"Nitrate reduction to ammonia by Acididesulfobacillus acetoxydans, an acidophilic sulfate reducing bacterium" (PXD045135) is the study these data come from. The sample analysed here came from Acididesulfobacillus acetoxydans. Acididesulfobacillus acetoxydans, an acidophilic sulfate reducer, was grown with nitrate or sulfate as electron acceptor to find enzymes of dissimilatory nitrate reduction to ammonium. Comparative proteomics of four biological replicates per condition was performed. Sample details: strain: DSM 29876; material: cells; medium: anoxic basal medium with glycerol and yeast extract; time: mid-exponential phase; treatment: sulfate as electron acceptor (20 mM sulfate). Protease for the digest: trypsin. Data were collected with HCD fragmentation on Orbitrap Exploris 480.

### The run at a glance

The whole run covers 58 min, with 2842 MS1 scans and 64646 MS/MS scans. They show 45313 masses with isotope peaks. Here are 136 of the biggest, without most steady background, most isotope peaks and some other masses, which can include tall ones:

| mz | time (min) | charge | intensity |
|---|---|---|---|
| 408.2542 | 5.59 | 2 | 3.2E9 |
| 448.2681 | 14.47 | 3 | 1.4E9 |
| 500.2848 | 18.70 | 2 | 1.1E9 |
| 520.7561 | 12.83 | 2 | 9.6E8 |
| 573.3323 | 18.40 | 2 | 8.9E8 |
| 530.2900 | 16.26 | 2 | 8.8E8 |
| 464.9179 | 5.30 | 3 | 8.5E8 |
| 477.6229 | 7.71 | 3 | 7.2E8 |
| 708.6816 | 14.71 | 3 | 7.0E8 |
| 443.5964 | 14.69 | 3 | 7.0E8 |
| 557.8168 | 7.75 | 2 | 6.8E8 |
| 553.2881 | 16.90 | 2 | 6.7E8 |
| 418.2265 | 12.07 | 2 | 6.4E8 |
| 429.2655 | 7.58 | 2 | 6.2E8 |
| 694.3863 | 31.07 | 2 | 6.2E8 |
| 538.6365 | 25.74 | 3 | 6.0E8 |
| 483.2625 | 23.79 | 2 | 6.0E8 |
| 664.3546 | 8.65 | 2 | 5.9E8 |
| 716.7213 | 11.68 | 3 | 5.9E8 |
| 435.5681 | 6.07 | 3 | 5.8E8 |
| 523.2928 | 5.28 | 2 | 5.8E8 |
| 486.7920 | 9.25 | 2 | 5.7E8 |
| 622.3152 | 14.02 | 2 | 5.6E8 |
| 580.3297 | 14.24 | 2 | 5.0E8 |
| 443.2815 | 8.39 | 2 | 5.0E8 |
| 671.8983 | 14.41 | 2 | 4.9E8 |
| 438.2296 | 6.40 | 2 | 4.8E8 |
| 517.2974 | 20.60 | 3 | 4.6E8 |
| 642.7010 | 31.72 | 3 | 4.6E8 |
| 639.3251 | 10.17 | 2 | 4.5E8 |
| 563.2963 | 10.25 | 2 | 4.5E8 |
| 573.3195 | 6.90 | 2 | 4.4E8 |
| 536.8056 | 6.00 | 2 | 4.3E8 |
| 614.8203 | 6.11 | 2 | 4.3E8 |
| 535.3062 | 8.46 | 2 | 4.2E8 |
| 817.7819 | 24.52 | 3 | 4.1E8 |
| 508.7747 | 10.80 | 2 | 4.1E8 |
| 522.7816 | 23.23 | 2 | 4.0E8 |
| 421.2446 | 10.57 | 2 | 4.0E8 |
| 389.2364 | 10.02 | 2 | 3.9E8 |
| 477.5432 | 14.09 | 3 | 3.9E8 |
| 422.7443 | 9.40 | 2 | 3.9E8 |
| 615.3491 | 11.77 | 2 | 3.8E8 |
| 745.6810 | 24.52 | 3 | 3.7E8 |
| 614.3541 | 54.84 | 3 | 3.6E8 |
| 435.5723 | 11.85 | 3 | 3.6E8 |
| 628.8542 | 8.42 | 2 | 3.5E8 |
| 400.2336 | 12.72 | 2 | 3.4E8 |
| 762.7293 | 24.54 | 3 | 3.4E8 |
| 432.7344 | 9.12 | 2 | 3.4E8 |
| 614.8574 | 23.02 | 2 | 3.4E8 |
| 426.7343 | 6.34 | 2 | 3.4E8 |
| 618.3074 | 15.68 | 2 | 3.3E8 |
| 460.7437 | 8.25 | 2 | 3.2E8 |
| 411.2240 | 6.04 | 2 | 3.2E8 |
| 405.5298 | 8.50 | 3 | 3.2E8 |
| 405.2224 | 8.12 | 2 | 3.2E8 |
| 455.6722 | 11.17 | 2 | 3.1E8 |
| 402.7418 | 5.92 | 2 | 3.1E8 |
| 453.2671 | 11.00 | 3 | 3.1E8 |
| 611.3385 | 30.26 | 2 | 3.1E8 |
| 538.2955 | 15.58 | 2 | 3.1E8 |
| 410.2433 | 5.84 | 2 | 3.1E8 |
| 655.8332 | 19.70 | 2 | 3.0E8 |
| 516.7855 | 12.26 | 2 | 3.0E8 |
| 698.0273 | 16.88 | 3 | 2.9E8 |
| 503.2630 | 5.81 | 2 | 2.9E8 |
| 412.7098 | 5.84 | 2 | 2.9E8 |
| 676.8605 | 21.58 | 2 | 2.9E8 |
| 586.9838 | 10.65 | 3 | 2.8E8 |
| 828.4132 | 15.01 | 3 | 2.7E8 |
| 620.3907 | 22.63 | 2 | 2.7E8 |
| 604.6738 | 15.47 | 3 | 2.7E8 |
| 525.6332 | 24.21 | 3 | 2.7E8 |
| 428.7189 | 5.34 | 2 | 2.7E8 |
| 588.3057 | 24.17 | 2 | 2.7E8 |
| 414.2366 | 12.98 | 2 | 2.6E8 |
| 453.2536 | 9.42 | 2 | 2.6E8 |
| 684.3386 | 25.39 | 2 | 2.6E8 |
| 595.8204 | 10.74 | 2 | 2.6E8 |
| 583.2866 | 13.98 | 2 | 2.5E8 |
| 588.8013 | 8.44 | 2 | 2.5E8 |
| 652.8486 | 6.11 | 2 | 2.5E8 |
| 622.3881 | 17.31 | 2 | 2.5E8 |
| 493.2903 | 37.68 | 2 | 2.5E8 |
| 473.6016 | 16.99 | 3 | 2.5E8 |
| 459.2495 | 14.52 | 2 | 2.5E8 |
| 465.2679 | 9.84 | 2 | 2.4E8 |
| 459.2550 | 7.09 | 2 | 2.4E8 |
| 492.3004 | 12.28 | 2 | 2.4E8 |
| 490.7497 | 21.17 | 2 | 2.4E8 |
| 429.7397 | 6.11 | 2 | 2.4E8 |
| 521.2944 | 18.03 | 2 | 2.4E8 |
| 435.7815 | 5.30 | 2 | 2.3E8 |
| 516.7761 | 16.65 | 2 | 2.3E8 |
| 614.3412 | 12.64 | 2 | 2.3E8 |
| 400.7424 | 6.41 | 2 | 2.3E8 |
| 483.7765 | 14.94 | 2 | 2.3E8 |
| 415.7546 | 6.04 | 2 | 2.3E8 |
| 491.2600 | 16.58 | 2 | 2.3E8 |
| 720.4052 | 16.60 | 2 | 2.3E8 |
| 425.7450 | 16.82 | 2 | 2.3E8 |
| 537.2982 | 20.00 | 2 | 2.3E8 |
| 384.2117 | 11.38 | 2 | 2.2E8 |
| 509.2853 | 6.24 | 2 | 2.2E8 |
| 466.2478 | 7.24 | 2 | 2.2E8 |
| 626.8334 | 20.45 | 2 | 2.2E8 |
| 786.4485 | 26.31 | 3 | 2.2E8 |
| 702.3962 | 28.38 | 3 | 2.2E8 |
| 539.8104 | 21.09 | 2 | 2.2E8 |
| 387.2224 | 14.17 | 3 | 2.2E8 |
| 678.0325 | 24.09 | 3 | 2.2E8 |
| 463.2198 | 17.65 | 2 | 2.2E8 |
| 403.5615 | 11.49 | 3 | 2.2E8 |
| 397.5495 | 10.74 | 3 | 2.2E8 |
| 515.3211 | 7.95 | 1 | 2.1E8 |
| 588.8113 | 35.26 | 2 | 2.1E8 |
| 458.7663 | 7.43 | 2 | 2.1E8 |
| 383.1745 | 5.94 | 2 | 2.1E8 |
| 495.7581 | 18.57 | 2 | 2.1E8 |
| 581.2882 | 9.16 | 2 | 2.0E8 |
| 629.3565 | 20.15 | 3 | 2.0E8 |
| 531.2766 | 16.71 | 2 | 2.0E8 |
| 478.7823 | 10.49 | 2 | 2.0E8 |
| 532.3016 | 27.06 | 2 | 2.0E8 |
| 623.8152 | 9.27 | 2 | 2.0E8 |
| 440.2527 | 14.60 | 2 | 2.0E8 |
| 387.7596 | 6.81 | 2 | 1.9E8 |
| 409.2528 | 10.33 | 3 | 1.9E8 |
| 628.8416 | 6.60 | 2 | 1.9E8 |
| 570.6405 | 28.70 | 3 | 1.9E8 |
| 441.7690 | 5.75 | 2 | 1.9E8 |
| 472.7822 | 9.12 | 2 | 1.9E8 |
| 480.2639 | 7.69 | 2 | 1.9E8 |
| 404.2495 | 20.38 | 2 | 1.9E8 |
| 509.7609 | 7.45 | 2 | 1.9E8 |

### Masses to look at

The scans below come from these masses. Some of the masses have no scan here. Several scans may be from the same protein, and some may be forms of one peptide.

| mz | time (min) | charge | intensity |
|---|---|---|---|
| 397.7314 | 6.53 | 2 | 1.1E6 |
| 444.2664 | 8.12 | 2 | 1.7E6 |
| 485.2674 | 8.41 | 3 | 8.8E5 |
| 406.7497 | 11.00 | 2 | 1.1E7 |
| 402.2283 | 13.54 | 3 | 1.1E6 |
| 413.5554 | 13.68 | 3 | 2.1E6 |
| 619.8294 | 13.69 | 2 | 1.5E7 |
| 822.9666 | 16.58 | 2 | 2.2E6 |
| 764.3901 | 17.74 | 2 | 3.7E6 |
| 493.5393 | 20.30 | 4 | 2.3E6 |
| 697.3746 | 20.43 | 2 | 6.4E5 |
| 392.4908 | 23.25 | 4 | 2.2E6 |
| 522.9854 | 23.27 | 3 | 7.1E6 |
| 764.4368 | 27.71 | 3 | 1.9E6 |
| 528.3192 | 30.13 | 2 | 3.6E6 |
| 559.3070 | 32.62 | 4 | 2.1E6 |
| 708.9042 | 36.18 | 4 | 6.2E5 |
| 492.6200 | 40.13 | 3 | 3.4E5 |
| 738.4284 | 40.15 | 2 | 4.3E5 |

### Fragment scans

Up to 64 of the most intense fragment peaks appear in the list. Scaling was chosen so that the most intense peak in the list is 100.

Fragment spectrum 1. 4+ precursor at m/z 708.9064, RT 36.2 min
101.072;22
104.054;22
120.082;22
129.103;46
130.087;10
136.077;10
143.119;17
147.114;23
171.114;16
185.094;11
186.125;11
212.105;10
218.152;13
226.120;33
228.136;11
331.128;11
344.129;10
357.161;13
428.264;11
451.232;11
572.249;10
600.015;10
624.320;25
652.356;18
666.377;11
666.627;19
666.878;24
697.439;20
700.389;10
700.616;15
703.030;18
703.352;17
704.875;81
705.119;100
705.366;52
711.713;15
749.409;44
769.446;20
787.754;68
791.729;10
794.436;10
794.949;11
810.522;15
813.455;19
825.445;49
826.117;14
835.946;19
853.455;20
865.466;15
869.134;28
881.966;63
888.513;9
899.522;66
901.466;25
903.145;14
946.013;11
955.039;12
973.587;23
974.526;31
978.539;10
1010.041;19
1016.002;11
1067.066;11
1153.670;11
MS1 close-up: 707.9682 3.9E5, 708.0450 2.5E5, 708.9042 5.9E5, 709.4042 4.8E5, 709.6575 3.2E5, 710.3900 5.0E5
Candidate peptides:
- VAPQMPLGLQPLSKDQIQTVKNWIK: 0.90
Ions assigned: 899.52 = y15(2+); 129.10 = y1-18; 624.32 = b6; 666.88 = y23(4+) M+2; 147.11 = y1; 101.07 = Imm-Q; 104.05 = Imm-M; 769.45 = y20(3+); 666.63 = y23(4+) M+1; 143.12 = a2; 171.11 = b2; 955.04 = y16-17(2+); 666.38 = y23(4+); 1153.67 = y20(2+); 130.09 = y1-17; 794.44 = b8; 600.02 = y15(3+)

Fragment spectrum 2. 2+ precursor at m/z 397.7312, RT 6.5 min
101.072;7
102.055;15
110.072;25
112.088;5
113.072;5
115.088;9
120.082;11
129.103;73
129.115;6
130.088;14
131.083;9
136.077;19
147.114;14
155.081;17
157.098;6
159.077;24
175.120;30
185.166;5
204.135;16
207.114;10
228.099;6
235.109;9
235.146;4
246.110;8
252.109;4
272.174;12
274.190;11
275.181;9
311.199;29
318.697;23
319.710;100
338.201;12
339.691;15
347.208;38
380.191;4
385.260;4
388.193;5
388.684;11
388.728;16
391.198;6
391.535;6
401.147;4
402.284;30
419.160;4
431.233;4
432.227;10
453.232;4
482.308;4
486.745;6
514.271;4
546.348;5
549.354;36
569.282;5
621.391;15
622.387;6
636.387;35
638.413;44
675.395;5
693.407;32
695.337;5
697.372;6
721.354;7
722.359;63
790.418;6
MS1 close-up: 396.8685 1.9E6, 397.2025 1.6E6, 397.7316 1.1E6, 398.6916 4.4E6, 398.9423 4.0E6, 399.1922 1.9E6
Candidate peptides:
- TGSFKVR: 0.99
Ions assigned: 347.21 = y6(2+); 549.35 = y4; 636.39 = y5; 693.41 = y6; 402.28 = y3; 175.12 = y1; 159.08 = b2; 318.70 = y5(2+); 388.73 = precursor-18(2+); 338.20 = y6-18(2+); 120.08 = Imm-F; 274.19 = y2; 275.18 = y4(2+); 131.08 = a2; 246.11 = b3; 228.10 = b3-18; 129.12 = Imm-R; 112.09 = Imm-R-17; 675.40 = y6-18; 385.26 = y3-17

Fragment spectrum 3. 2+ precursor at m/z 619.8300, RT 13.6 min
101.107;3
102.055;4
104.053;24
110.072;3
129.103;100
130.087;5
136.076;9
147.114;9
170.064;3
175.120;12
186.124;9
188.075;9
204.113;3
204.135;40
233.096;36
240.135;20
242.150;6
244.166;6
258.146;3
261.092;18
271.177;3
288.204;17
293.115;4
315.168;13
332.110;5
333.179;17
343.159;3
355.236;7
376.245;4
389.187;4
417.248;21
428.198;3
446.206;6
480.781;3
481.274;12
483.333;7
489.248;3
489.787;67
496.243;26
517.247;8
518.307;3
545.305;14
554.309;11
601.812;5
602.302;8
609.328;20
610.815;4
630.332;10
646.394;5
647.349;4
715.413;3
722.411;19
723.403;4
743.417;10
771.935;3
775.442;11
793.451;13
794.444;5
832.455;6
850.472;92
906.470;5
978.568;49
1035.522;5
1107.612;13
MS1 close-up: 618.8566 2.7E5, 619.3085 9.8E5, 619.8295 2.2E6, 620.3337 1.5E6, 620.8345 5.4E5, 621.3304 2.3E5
Candidate peptides:
- MEKGALLYEGK: 0.99
Ions assigned: 129.10 = y1-18; 850.47 = y8; 489.79 = y9(2+); 978.57 = y9; 204.14 = y2; 233.10 = a2; 496.24 = y4; 104.05 = Imm-M; 609.33 = y5; 240.14 = internal EK-18; 722.41 = y6; 261.09 = b2; 333.18 = y3; 545.31 = y10-18(2+); 1107.61 = y10; 793.45 = y7; 315.17 = y3-18; 481.27 = y9-17(2+); 775.44 = y7-18; 554.31 = y10(2+); 630.33 = b6; 743.42 = b7; 147.11 = y1; 186.12 = y2-18; 136.08 = Imm-Y; 517.25 = b5; 355.24 = internal GALL; 242.15 = internal GAL; 446.21 = b4; 832.46 = y8-18; 1035.52 = b9; 130.09 = y1-17; 102.06 = Imm-E; 389.19 = b3; 293.12 = internal YE; 258.15 = internal EK; 428.20 = b4-18; 101.11 = Imm-K; 480.78 = y9-18(2+); 489.25 = a5

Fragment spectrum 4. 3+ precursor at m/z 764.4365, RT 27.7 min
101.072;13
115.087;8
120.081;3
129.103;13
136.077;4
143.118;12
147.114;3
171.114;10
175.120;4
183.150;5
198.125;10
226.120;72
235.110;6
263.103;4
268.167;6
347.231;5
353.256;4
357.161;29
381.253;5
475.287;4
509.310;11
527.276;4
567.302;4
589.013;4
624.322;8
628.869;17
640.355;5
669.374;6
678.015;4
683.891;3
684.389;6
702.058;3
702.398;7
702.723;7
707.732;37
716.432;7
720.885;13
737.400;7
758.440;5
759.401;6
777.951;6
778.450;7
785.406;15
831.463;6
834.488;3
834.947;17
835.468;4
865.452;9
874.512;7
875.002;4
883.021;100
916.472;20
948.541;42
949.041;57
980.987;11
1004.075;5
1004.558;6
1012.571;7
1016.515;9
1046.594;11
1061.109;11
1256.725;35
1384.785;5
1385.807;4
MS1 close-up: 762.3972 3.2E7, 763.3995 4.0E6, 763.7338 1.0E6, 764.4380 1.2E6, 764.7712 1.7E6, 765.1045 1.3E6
Relative to scan 1, this peptide measures about 541.31 Da lighter. The peaks in common include that scan's b2, b6 and y1. Moved by the same mass, divided by the ion's charge: scan 1's y15(2+) to 628.87 (y11(2+) here), y20(2+) to 883.02 (y16(2+) here).
Candidate peptides:
- VAPQMPLGLQPLSKDQIQTVK: 0.99
Ions assigned: 883.02 = y16(2+); 226.12 = internal PQ; 949.04 = y17(2+) M+1; 948.54 = y17(2+); 707.73 = y19(3+); 1256.73 = y11; 357.16 = internal PQM; 628.87 = y11(2+); 129.10 = y1-18; 101.07 = Imm-Q; 143.12 = a2; 509.31 = internal PLGLQ; 1046.59 = y9; 198.13 = internal PQ-28; 171.11 = b2; 624.32 = b6; 778.45 = y14(2+) M+1; 1012.57 = y18(2+); 874.51 = y16-17(2+); 716.43 = y6; 737.40 = b7; 684.39 = y12-17(2+); 831.46 = y7; 268.17 = b3; 777.95 = y14(2+); 1384.79 = y12; 758.44 = precursor-18(3+); 347.23 = y3; 381.25 = internal PLGL; 475.29 = y4; 567.30 = internal PQMPL; 683.89 = y12-18(2+); 147.11 = y1; 834.49 = y15(2+)

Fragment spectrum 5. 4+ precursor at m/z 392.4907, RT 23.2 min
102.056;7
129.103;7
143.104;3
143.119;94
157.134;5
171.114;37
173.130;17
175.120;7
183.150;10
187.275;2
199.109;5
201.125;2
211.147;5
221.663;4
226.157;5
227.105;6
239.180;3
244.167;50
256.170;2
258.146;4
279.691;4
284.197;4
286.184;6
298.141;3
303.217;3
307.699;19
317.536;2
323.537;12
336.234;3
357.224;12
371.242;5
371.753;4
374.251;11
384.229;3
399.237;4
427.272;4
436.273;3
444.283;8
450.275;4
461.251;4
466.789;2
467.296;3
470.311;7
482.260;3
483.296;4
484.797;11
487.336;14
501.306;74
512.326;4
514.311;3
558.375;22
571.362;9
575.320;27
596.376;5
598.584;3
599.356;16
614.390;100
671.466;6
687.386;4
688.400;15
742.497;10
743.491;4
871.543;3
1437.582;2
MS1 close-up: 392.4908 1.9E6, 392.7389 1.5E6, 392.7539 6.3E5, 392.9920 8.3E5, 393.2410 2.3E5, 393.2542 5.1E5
Candidate peptides:
- SLRLEPEALALAKR: 0.99
Ions assigned: 558.38 = y5; 173.13 = a2; 599.36 = b5; 688.40 = b13-17(2+); 487.34 = y4; 357.22 = b3; 323.54 = y9(3+); 484.80 = y9(2+); 374.25 = y3; 742.50 = y7; 571.36 = a5; 102.06 = Imm-E; 175.12 = y1; 470.31 = b4; 286.18 = y2-17; 671.47 = y6; 399.24 = internal RLE; 279.69 = y5(2+); 427.27 = y8-18(2+); 371.75 = y7(2+); 303.22 = y2; 871.54 = y8; 482.26 = internal PEALA; 298.14 = internal PEA; 436.27 = y8(2+); 336.23 = y6(2+); 201.13 = b2

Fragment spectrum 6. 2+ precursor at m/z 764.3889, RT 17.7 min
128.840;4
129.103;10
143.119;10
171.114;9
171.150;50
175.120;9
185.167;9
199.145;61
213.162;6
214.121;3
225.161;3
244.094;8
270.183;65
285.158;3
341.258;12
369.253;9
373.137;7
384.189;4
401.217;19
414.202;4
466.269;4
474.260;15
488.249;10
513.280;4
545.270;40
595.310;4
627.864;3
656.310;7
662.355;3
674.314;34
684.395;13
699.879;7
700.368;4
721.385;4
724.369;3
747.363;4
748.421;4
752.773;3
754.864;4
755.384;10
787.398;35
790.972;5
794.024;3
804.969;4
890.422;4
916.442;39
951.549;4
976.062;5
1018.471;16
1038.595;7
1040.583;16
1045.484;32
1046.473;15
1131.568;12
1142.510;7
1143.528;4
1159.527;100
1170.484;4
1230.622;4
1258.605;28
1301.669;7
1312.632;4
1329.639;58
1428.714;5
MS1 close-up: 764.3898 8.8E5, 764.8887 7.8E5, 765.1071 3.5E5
Candidate peptides:
- VVAVNEELEGSPER: 0.99
Ions assigned: 1159.53 = y10; 270.18 = b3; 199.15 = b2; 1329.64 = y12; 171.15 = a2; 545.27 = y5; 916.44 = y8; 787.40 = y7; 674.31 = y6; 1045.48 = y9; 1258.61 = y11; 401.22 = y3; 341.26 = a4; 755.38 = precursor-18(2+); 488.25 = y4; 143.12 = internal VA-28; 171.11 = internal VA; 175.12 = y1; 369.25 = b4; 244.09 = internal NE; 373.14 = internal NEE; 1142.51 = y10-17; 656.31 = y6-18; 1428.71 = y13; 466.27 = b5-17; 384.19 = y3-17; 414.20 = internal AVNE; 595.31 = b6-17; 285.16 = internal AVN; 214.12 = internal VN

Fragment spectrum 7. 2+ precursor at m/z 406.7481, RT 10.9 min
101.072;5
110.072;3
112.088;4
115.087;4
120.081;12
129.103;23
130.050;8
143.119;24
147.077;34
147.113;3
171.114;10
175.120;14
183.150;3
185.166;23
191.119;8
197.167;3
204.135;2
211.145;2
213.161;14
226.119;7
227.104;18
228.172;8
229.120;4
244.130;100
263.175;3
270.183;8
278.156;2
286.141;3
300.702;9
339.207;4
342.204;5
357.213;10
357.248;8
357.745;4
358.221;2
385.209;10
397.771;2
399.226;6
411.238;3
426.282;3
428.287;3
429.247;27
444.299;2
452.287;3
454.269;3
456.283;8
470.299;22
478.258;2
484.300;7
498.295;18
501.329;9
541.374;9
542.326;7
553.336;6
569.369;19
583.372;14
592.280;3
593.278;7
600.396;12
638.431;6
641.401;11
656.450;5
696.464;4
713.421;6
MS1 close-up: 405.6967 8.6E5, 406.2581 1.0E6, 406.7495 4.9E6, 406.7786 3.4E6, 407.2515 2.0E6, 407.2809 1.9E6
Candidate peptides:
- VKEVLPQ: 0.99
Ions assigned: 244.13 = y2; 147.08 = y1; 470.30 = internal KEVL; 569.37 = b5; 227.10 = y2-17; 357.21 = b3; 541.37 = a5; 456.28 = b4; 130.05 = y1-17; 228.17 = b2; 226.12 = y2-18; 713.42 = y6; 101.07 = Imm-Q; 342.20 = internal EVL; 339.21 = b3-18; 428.29 = a4; 211.15 = b2-17

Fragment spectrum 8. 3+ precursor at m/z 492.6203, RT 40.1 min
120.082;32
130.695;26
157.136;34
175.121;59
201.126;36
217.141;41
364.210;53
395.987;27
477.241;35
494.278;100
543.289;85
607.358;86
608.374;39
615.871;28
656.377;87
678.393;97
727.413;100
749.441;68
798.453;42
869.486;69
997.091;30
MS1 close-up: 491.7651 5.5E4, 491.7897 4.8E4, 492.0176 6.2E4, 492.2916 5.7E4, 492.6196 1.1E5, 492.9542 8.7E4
Candidate peptides:
- RSALDLAAALFTAR: 0.99
Ions assigned: 494.28 = y4; 727.41 = b7; 678.39 = y6; 656.38 = b6; 607.36 = y5; 543.29 = b5; 869.49 = b9; 749.44 = y7; 175.12 = y1; 364.21 = b7(2+); 798.45 = b8; 477.24 = y4-17; 120.08 = Imm-F

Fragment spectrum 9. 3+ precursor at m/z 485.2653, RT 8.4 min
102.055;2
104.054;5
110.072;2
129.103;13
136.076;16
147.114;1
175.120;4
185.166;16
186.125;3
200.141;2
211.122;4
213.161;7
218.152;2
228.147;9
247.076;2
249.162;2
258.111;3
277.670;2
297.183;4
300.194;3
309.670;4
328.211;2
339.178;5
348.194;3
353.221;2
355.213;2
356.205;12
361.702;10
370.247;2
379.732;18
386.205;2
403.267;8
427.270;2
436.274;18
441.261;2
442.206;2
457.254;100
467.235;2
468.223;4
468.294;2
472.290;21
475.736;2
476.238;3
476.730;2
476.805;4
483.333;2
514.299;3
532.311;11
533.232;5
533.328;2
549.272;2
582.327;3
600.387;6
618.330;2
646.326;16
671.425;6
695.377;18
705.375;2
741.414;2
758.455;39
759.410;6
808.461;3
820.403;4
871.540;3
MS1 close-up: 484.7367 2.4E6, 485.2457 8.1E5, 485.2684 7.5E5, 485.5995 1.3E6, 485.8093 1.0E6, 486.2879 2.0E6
Candidate peptides:
- M[+15.9949]EKGALLYEGKAK: 0.99
Ions assigned: 695.38 = y6; 646.33 = b6; 136.08 = Imm-Y; 129.10 = y1-18; 532.31 = y5; 403.27 = y4; 759.41 = b7; 104.05 = Imm-M; 514.30 = y5-18; 348.19 = y6(2+); 582.33 = b6-64; 808.46 = y7; 200.14 = y2-18; 618.33 = a6; 370.25 = internal KGAL; 218.15 = y2; 102.06 = Imm-E; 386.21 = internal EKGA; 147.11 = y1
Probably mixed in: VLSAKPLSR [z=2] - 175.12 = y1; 213.16 = b2; 300.19 = b3; 472.29 = y4; 600.39 = y5; 671.43 = y6; 758.46 = y7; 871.54 = y8

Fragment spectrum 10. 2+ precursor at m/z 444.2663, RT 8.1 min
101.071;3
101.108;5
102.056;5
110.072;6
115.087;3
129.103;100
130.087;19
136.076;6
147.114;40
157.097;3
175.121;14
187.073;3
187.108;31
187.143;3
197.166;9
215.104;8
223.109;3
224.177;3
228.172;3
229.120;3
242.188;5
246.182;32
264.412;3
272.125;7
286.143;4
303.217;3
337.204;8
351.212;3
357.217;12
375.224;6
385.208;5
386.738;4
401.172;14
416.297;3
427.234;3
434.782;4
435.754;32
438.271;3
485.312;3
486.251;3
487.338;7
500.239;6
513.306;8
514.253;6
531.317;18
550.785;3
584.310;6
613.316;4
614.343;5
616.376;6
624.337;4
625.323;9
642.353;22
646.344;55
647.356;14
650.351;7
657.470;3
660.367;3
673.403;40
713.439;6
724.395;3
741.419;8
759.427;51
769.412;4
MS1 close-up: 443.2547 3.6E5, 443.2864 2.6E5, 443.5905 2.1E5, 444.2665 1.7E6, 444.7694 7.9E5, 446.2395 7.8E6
Candidate peptides:
- KLDGVEVK: 0.99
Ions assigned: 129.10 = y1-18; 646.34 = y6; 759.43 = y7; 147.11 = y1; 246.18 = y2; 435.75 = precursor-17(2+); 642.35 = b6; 130.09 = y1-17; 531.32 = y5; 357.22 = b3; 625.32 = b6-17; 741.42 = b7; 513.31 = b5; 375.22 = y3; 102.06 = Imm-E; 101.11 = a1; 242.19 = b2; 385.21 = internal LDGV; 286.14 = internal LDG; 624.34 = b6-18; 229.12 = internal LD; 157.10 = internal GV; 228.17 = y2-18; 724.40 = b7-17; 224.18 = b2-18; 485.31 = a5
Probably mixed in: DVGEALKR [z=2] - 175.12 = y1; 215.10 = b2; 272.13 = b3; 303.22 = y2; 401.17 = b4; 416.30 = y3; 487.34 = y4; 616.38 = y5; 673.40 = y6

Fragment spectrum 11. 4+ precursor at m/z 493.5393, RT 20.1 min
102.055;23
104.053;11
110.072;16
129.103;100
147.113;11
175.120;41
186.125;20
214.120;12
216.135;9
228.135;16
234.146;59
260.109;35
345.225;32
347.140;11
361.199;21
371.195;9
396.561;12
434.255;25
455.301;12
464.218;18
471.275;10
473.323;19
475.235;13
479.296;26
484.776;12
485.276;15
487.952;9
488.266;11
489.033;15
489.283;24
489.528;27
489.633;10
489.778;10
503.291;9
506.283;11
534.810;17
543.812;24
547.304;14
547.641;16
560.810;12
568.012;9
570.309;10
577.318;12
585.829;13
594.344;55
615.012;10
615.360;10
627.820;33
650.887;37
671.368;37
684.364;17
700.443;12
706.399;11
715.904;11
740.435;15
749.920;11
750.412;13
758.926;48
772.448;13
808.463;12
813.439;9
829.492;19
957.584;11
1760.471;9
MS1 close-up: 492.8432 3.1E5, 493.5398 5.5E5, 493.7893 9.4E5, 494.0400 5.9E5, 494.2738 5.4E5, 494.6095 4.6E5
Candidate peptides:
- KINVSELTEKENLKLGR: 0.99
Ions assigned: 594.34 = y10(2+); 758.93 = y13(2+); 175.12 = y1; 650.89 = y11(2+); 671.37 = b6; 627.82 = b11-17(2+); 345.23 = y3; 479.30 = y8(2+); 434.26 = y11(3+); 489.28 = precursor-17(4+); 543.81 = y9(2+); 102.06 = Imm-E; 186.13 = internal NV-28; 473.32 = y4; 829.49 = y7; 534.81 = y9-18(2+); 684.36 = b12-18(2+); 228.14 = internal IN; 485.28 = internal KENL; 489.03 = precursor-18(4+); 750.41 = y13-17(2+); 585.83 = y10-17(2+); 396.56 = y10(3+); 700.44 = y6; 214.12 = internal NV; 577.32 = y15(3+); 455.30 = b4; 808.46 = y14(2+); 506.28 = y13(3+); 749.92 = b13(2+); 957.58 = y8; 706.40 = y12-18(2+); 615.01 = y16(3+)

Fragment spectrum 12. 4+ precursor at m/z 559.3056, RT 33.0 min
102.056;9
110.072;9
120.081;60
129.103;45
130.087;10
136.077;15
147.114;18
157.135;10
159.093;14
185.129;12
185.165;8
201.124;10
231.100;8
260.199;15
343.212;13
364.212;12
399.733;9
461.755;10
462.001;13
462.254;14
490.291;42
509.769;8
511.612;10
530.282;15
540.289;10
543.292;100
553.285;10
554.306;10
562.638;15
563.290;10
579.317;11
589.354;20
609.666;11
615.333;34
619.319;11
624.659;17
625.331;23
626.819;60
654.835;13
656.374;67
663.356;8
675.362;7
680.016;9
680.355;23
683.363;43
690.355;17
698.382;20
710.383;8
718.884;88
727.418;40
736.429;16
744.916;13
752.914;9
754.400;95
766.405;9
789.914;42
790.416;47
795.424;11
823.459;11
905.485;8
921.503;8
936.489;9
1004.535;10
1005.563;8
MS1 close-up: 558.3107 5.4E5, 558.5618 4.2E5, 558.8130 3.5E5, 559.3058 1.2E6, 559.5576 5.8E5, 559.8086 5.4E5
Against scan 8, this peptide measures about 758.35 Da heavier. The peaks in common include that scan's b5, b6, b7 and b7(2+).
Candidate peptides:
- RSALDLAAALFTARTDREEK: 0.90
Ions assigned: 543.29 = b5; 754.40 = y13(2+); 718.88 = y12(2+); 656.37 = b6; 626.82 = y10(2+); 120.08 = Imm-F; 790.42 = y14(2+) M+1; 129.10 = y1-18; 683.36 = y11(2+); 789.91 = y14(2+); 727.42 = b7; 147.11 = y1; 364.21 = b7(2+); 185.13 = internal AL; 553.29 = y9(2+); 157.14 = internal AL-28; 130.09 = y1-17; 1004.54 = y8; 399.73 = b8(2+); 102.06 = Imm-E; 710.38 = b7-17

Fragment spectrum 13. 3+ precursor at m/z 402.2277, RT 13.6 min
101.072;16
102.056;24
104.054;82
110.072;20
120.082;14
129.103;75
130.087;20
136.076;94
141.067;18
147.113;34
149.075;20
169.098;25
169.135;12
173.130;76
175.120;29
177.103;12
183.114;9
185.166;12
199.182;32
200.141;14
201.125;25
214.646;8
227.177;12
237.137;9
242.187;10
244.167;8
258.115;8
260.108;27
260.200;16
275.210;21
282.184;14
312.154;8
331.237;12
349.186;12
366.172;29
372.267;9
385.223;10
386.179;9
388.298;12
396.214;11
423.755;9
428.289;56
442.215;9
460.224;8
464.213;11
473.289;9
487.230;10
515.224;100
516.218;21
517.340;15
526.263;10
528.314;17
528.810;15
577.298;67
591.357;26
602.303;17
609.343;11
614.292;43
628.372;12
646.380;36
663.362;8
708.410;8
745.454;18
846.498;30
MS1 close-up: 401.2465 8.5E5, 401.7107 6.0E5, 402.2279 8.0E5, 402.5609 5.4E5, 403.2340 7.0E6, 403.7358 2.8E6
Candidate peptides:
- MQVTVEEIKK: 0.99
Ions assigned: 104.05 = Imm-M; 129.10 = y1-18; 646.38 = y5; 147.11 = y1; 846.50 = y7; 260.11 = b2; 102.06 = Imm-E; 275.21 = y2; 130.09 = y1-17; 745.45 = y6; 528.31 = y9-18(2+); 101.07 = Imm-Q; 528.81 = y9-17(2+); 517.34 = y4; 388.30 = y3; 628.37 = y5-18; 442.22 = b4-18; 473.29 = y8(2+); 423.76 = y7(2+); 460.22 = b4

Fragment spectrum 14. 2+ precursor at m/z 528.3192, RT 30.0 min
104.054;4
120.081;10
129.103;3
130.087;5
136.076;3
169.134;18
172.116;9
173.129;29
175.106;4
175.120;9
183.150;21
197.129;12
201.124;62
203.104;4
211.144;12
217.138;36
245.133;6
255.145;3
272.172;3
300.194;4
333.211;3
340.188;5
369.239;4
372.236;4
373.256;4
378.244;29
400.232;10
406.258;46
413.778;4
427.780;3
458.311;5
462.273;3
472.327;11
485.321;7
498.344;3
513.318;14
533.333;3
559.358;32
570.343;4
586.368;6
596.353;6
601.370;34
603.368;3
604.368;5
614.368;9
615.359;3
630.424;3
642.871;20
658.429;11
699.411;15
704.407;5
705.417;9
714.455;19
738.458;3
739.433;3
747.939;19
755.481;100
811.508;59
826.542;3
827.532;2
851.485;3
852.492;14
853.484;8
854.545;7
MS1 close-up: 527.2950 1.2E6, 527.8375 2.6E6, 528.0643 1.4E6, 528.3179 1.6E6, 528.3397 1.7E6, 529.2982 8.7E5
Candidate peptides:
- MIPLEVVVR: 0.99
Ions assigned: 811.51 = y7; 406.26 = y7(2+); 217.14 = a2; 601.37 = y5; 714.46 = y6; 472.33 = y4; 175.12 = y1; 245.13 = b2; 340.19 = internal PLE; 373.26 = y3; 104.05 = Imm-M
Probably mixed in: SLVPVTGLLR [z=2] - 201.12 = b2; 300.19 = b3; 458.31 = y4; 559.36 = y5; 658.43 = y6; 755.48 = y7; 854.55 = y8

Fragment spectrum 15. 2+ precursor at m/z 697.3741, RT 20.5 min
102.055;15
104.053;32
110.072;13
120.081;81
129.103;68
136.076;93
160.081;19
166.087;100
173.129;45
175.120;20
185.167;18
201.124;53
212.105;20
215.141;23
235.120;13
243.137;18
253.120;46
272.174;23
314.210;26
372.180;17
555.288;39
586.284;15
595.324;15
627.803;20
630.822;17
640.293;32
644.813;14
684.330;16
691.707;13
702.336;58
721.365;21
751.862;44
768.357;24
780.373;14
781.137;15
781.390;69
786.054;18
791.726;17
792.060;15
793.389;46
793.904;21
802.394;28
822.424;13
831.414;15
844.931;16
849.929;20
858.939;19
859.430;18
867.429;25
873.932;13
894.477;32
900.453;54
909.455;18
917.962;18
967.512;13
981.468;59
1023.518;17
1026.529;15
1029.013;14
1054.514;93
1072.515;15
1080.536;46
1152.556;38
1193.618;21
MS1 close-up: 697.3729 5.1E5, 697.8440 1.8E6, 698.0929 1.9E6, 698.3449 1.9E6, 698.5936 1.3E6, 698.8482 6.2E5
Candidate peptides:
- SIIVNVQSQDYK: 0.99
Ions assigned: 136.08 = Imm-Y; 129.10 = y1-18; 981.47 = y8; 201.12 = b2; 1080.54 = y9; 173.13 = a2; 640.29 = y5; 314.21 = b3; 867.43 = y7; 768.36 = y6; 1193.62 = y10

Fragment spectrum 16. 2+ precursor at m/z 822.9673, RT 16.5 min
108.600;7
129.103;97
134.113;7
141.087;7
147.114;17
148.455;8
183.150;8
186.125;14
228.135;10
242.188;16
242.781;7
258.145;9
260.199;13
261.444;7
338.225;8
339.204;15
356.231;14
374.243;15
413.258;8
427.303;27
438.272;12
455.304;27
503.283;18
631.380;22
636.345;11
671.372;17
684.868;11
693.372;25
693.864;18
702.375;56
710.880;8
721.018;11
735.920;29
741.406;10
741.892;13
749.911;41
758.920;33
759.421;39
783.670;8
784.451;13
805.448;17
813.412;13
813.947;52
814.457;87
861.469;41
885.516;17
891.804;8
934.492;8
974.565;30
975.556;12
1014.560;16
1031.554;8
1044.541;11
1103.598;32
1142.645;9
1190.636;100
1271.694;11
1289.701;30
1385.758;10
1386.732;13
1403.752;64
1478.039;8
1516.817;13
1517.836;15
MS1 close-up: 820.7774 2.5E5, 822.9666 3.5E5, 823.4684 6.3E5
Relative to scan 11, the neutral mass is about 326.21 Da lighter. The peaks in common include scan 11's b4, b6 and b13(2+). Shifted by that mass: that scan's y4 to 147.11 (y1 here), y6 to 374.24 (y3 here), y7 to 503.28 (y4 here), y8 to 631.38 (y5 here).
Candidate peptides:
- KINVSELTEKENLK: 0.99
Ions assigned: 1190.64 = y10; 129.10 = y1-18; 814.46 = precursor-17(2+); 1403.75 = y12; 702.38 = y12(2+); 813.95 = precursor-18(2+); 861.47 = y7; 749.91 = b13(2+); 759.42 = y13(2+) M+1; 758.92 = y13(2+); 1103.60 = y9; 974.57 = y8; 1289.70 = y11; 455.30 = b4; 427.30 = a4; 693.37 = b12(2+); 631.38 = y5; 503.28 = y4; 693.86 = y12-17(2+); 671.37 = b6; 885.52 = b8; 147.11 = y1; 242.19 = b2; 1014.56 = b9; 374.24 = y3; 339.20 = b3-17; 356.23 = b3; 260.20 = y2; 1386.73 = y12-17; 1516.82 = y13; 784.45 = b7; 438.27 = b4-17; 1271.69 = b11; 684.87 = b12-17(2+); 636.35 = b11(2+); 741.41 = b13-17(2+); 1385.76 = b12; 228.14 = internal IN; 1142.65 = b10; 258.15 = internal EK; 338.23 = b3-18

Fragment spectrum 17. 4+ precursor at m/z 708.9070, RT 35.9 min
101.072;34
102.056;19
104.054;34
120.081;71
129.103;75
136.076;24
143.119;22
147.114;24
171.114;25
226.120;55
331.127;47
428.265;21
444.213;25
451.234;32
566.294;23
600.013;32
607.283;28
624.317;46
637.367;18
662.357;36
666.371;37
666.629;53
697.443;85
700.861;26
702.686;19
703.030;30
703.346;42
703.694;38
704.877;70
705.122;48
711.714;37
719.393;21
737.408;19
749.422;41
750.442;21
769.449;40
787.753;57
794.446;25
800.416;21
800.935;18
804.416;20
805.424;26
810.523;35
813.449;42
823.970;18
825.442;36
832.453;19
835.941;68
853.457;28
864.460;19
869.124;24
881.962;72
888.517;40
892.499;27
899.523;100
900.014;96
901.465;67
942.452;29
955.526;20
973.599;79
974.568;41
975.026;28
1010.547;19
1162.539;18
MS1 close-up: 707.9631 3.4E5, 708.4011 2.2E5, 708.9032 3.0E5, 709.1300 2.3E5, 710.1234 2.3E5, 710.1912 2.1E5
The same precursor as scan 1 and at about the same time. The peaks in common include that scan's b2, b6, y1, y15(2+), y15(3+) and y20(3+).
Candidate peptides:
- VAPQMPLGLQPLSKDQIQTVKNWIK: 0.90
Ions assigned: 899.52 = y15(2+); 900.01 = b17-18(2+); 129.10 = y1-18; 624.32 = b6; 888.52 = y7; 769.45 = y20(3+); 101.07 = Imm-Q; 104.05 = Imm-M; 600.01 = y15(3+); 607.28 = b6-17; 171.11 = b2; 794.45 = y13(2+); 147.11 = y1; 143.12 = a2; 428.27 = y3-18; 719.39 = b7-18; 737.41 = b7

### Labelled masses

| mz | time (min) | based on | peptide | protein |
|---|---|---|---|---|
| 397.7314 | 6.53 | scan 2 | TGSFKVR | threonine ammonia-lyase (A0A8S0XUL3) |
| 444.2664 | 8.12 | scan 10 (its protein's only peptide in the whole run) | KLDGVEVK | AMP-dependent synthetase/ligase (A0A8S0XB22) (rests on one peptide) |
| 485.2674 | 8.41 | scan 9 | M[+15.9949]EKGALLYEGKAK | purC |
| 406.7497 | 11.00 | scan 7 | VKEVLPQ | purC |
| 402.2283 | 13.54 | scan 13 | MQVTVEEIKK | threonine ammonia-lyase (A0A8S0XUL3) |
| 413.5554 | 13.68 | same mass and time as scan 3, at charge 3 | MEKGALLYEGK | purC |
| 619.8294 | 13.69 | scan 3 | MEKGALLYEGK | purC |
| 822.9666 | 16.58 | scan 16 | KINVSELTEKENLK | DGC (A0A8S0WYJ3) |
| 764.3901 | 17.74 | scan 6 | VVAVNEELEGSPER | DGC (A0A8S0WYJ3) |
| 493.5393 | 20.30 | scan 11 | KINVSELTEKENLKLGR | DGC (A0A8S0WYJ3) |
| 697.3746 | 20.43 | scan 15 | SIIVNVQSQDYK | DUF2889 domain-containing protein (A0A8S0X357) |
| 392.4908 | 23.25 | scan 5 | SLRLEPEALALAKR | DGC (A0A8S0WYJ3) |
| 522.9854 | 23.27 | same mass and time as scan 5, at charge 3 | SLRLEPEALALAKR | DGC (A0A8S0WYJ3) |
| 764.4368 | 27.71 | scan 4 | VAPQMPLGLQPLSKDQIQTVK | Cytochrome b6 (A0A8S0X3C9) |
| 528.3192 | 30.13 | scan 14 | MIPLEVVVR | purC |
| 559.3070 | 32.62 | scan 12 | RSALDLAAALFTARTDREEK | DGC (A0A8S0WYJ3) |
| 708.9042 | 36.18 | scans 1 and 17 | VAPQMPLGLQPLSKDQIQTVKNWIK | Cytochrome b6 (A0A8S0X3C9) |
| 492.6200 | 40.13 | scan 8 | RSALDLAAALFTAR | DGC (A0A8S0WYJ3) |
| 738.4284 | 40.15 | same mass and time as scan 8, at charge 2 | RSALDLAAALFTAR | DGC (A0A8S0WYJ3) |

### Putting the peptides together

- Scans 1, 4 and 17: 2 peptides of Cytochrome b6 (DEACI_0393, A0A8S0X3C9). These scans cover residues 420-444 of its 450 residues.
- Scans 2 and 13: 2 peptides of threonine ammonia-lyase (DEACI_0163, A0A8S0XUL3). These scans cover residues 1-10 and 48-54 of its 402 residues.
- Scans 3, 7, 9 and 14: 4 peptides of Phosphoribosylaminoimidazole-succinocarboxamide synthase (purC, A0A8S0W7N9). These scans cover residues 1-13, 86-94 and 232-238 of its 238 residues.
- Scans 5, 6, 8, 11, 12 and 16: 6 peptides of DGC (DEACI_1462, A0A8S0WYJ3). These scans cover residues 83-132 and 241-254 of its 299 residues.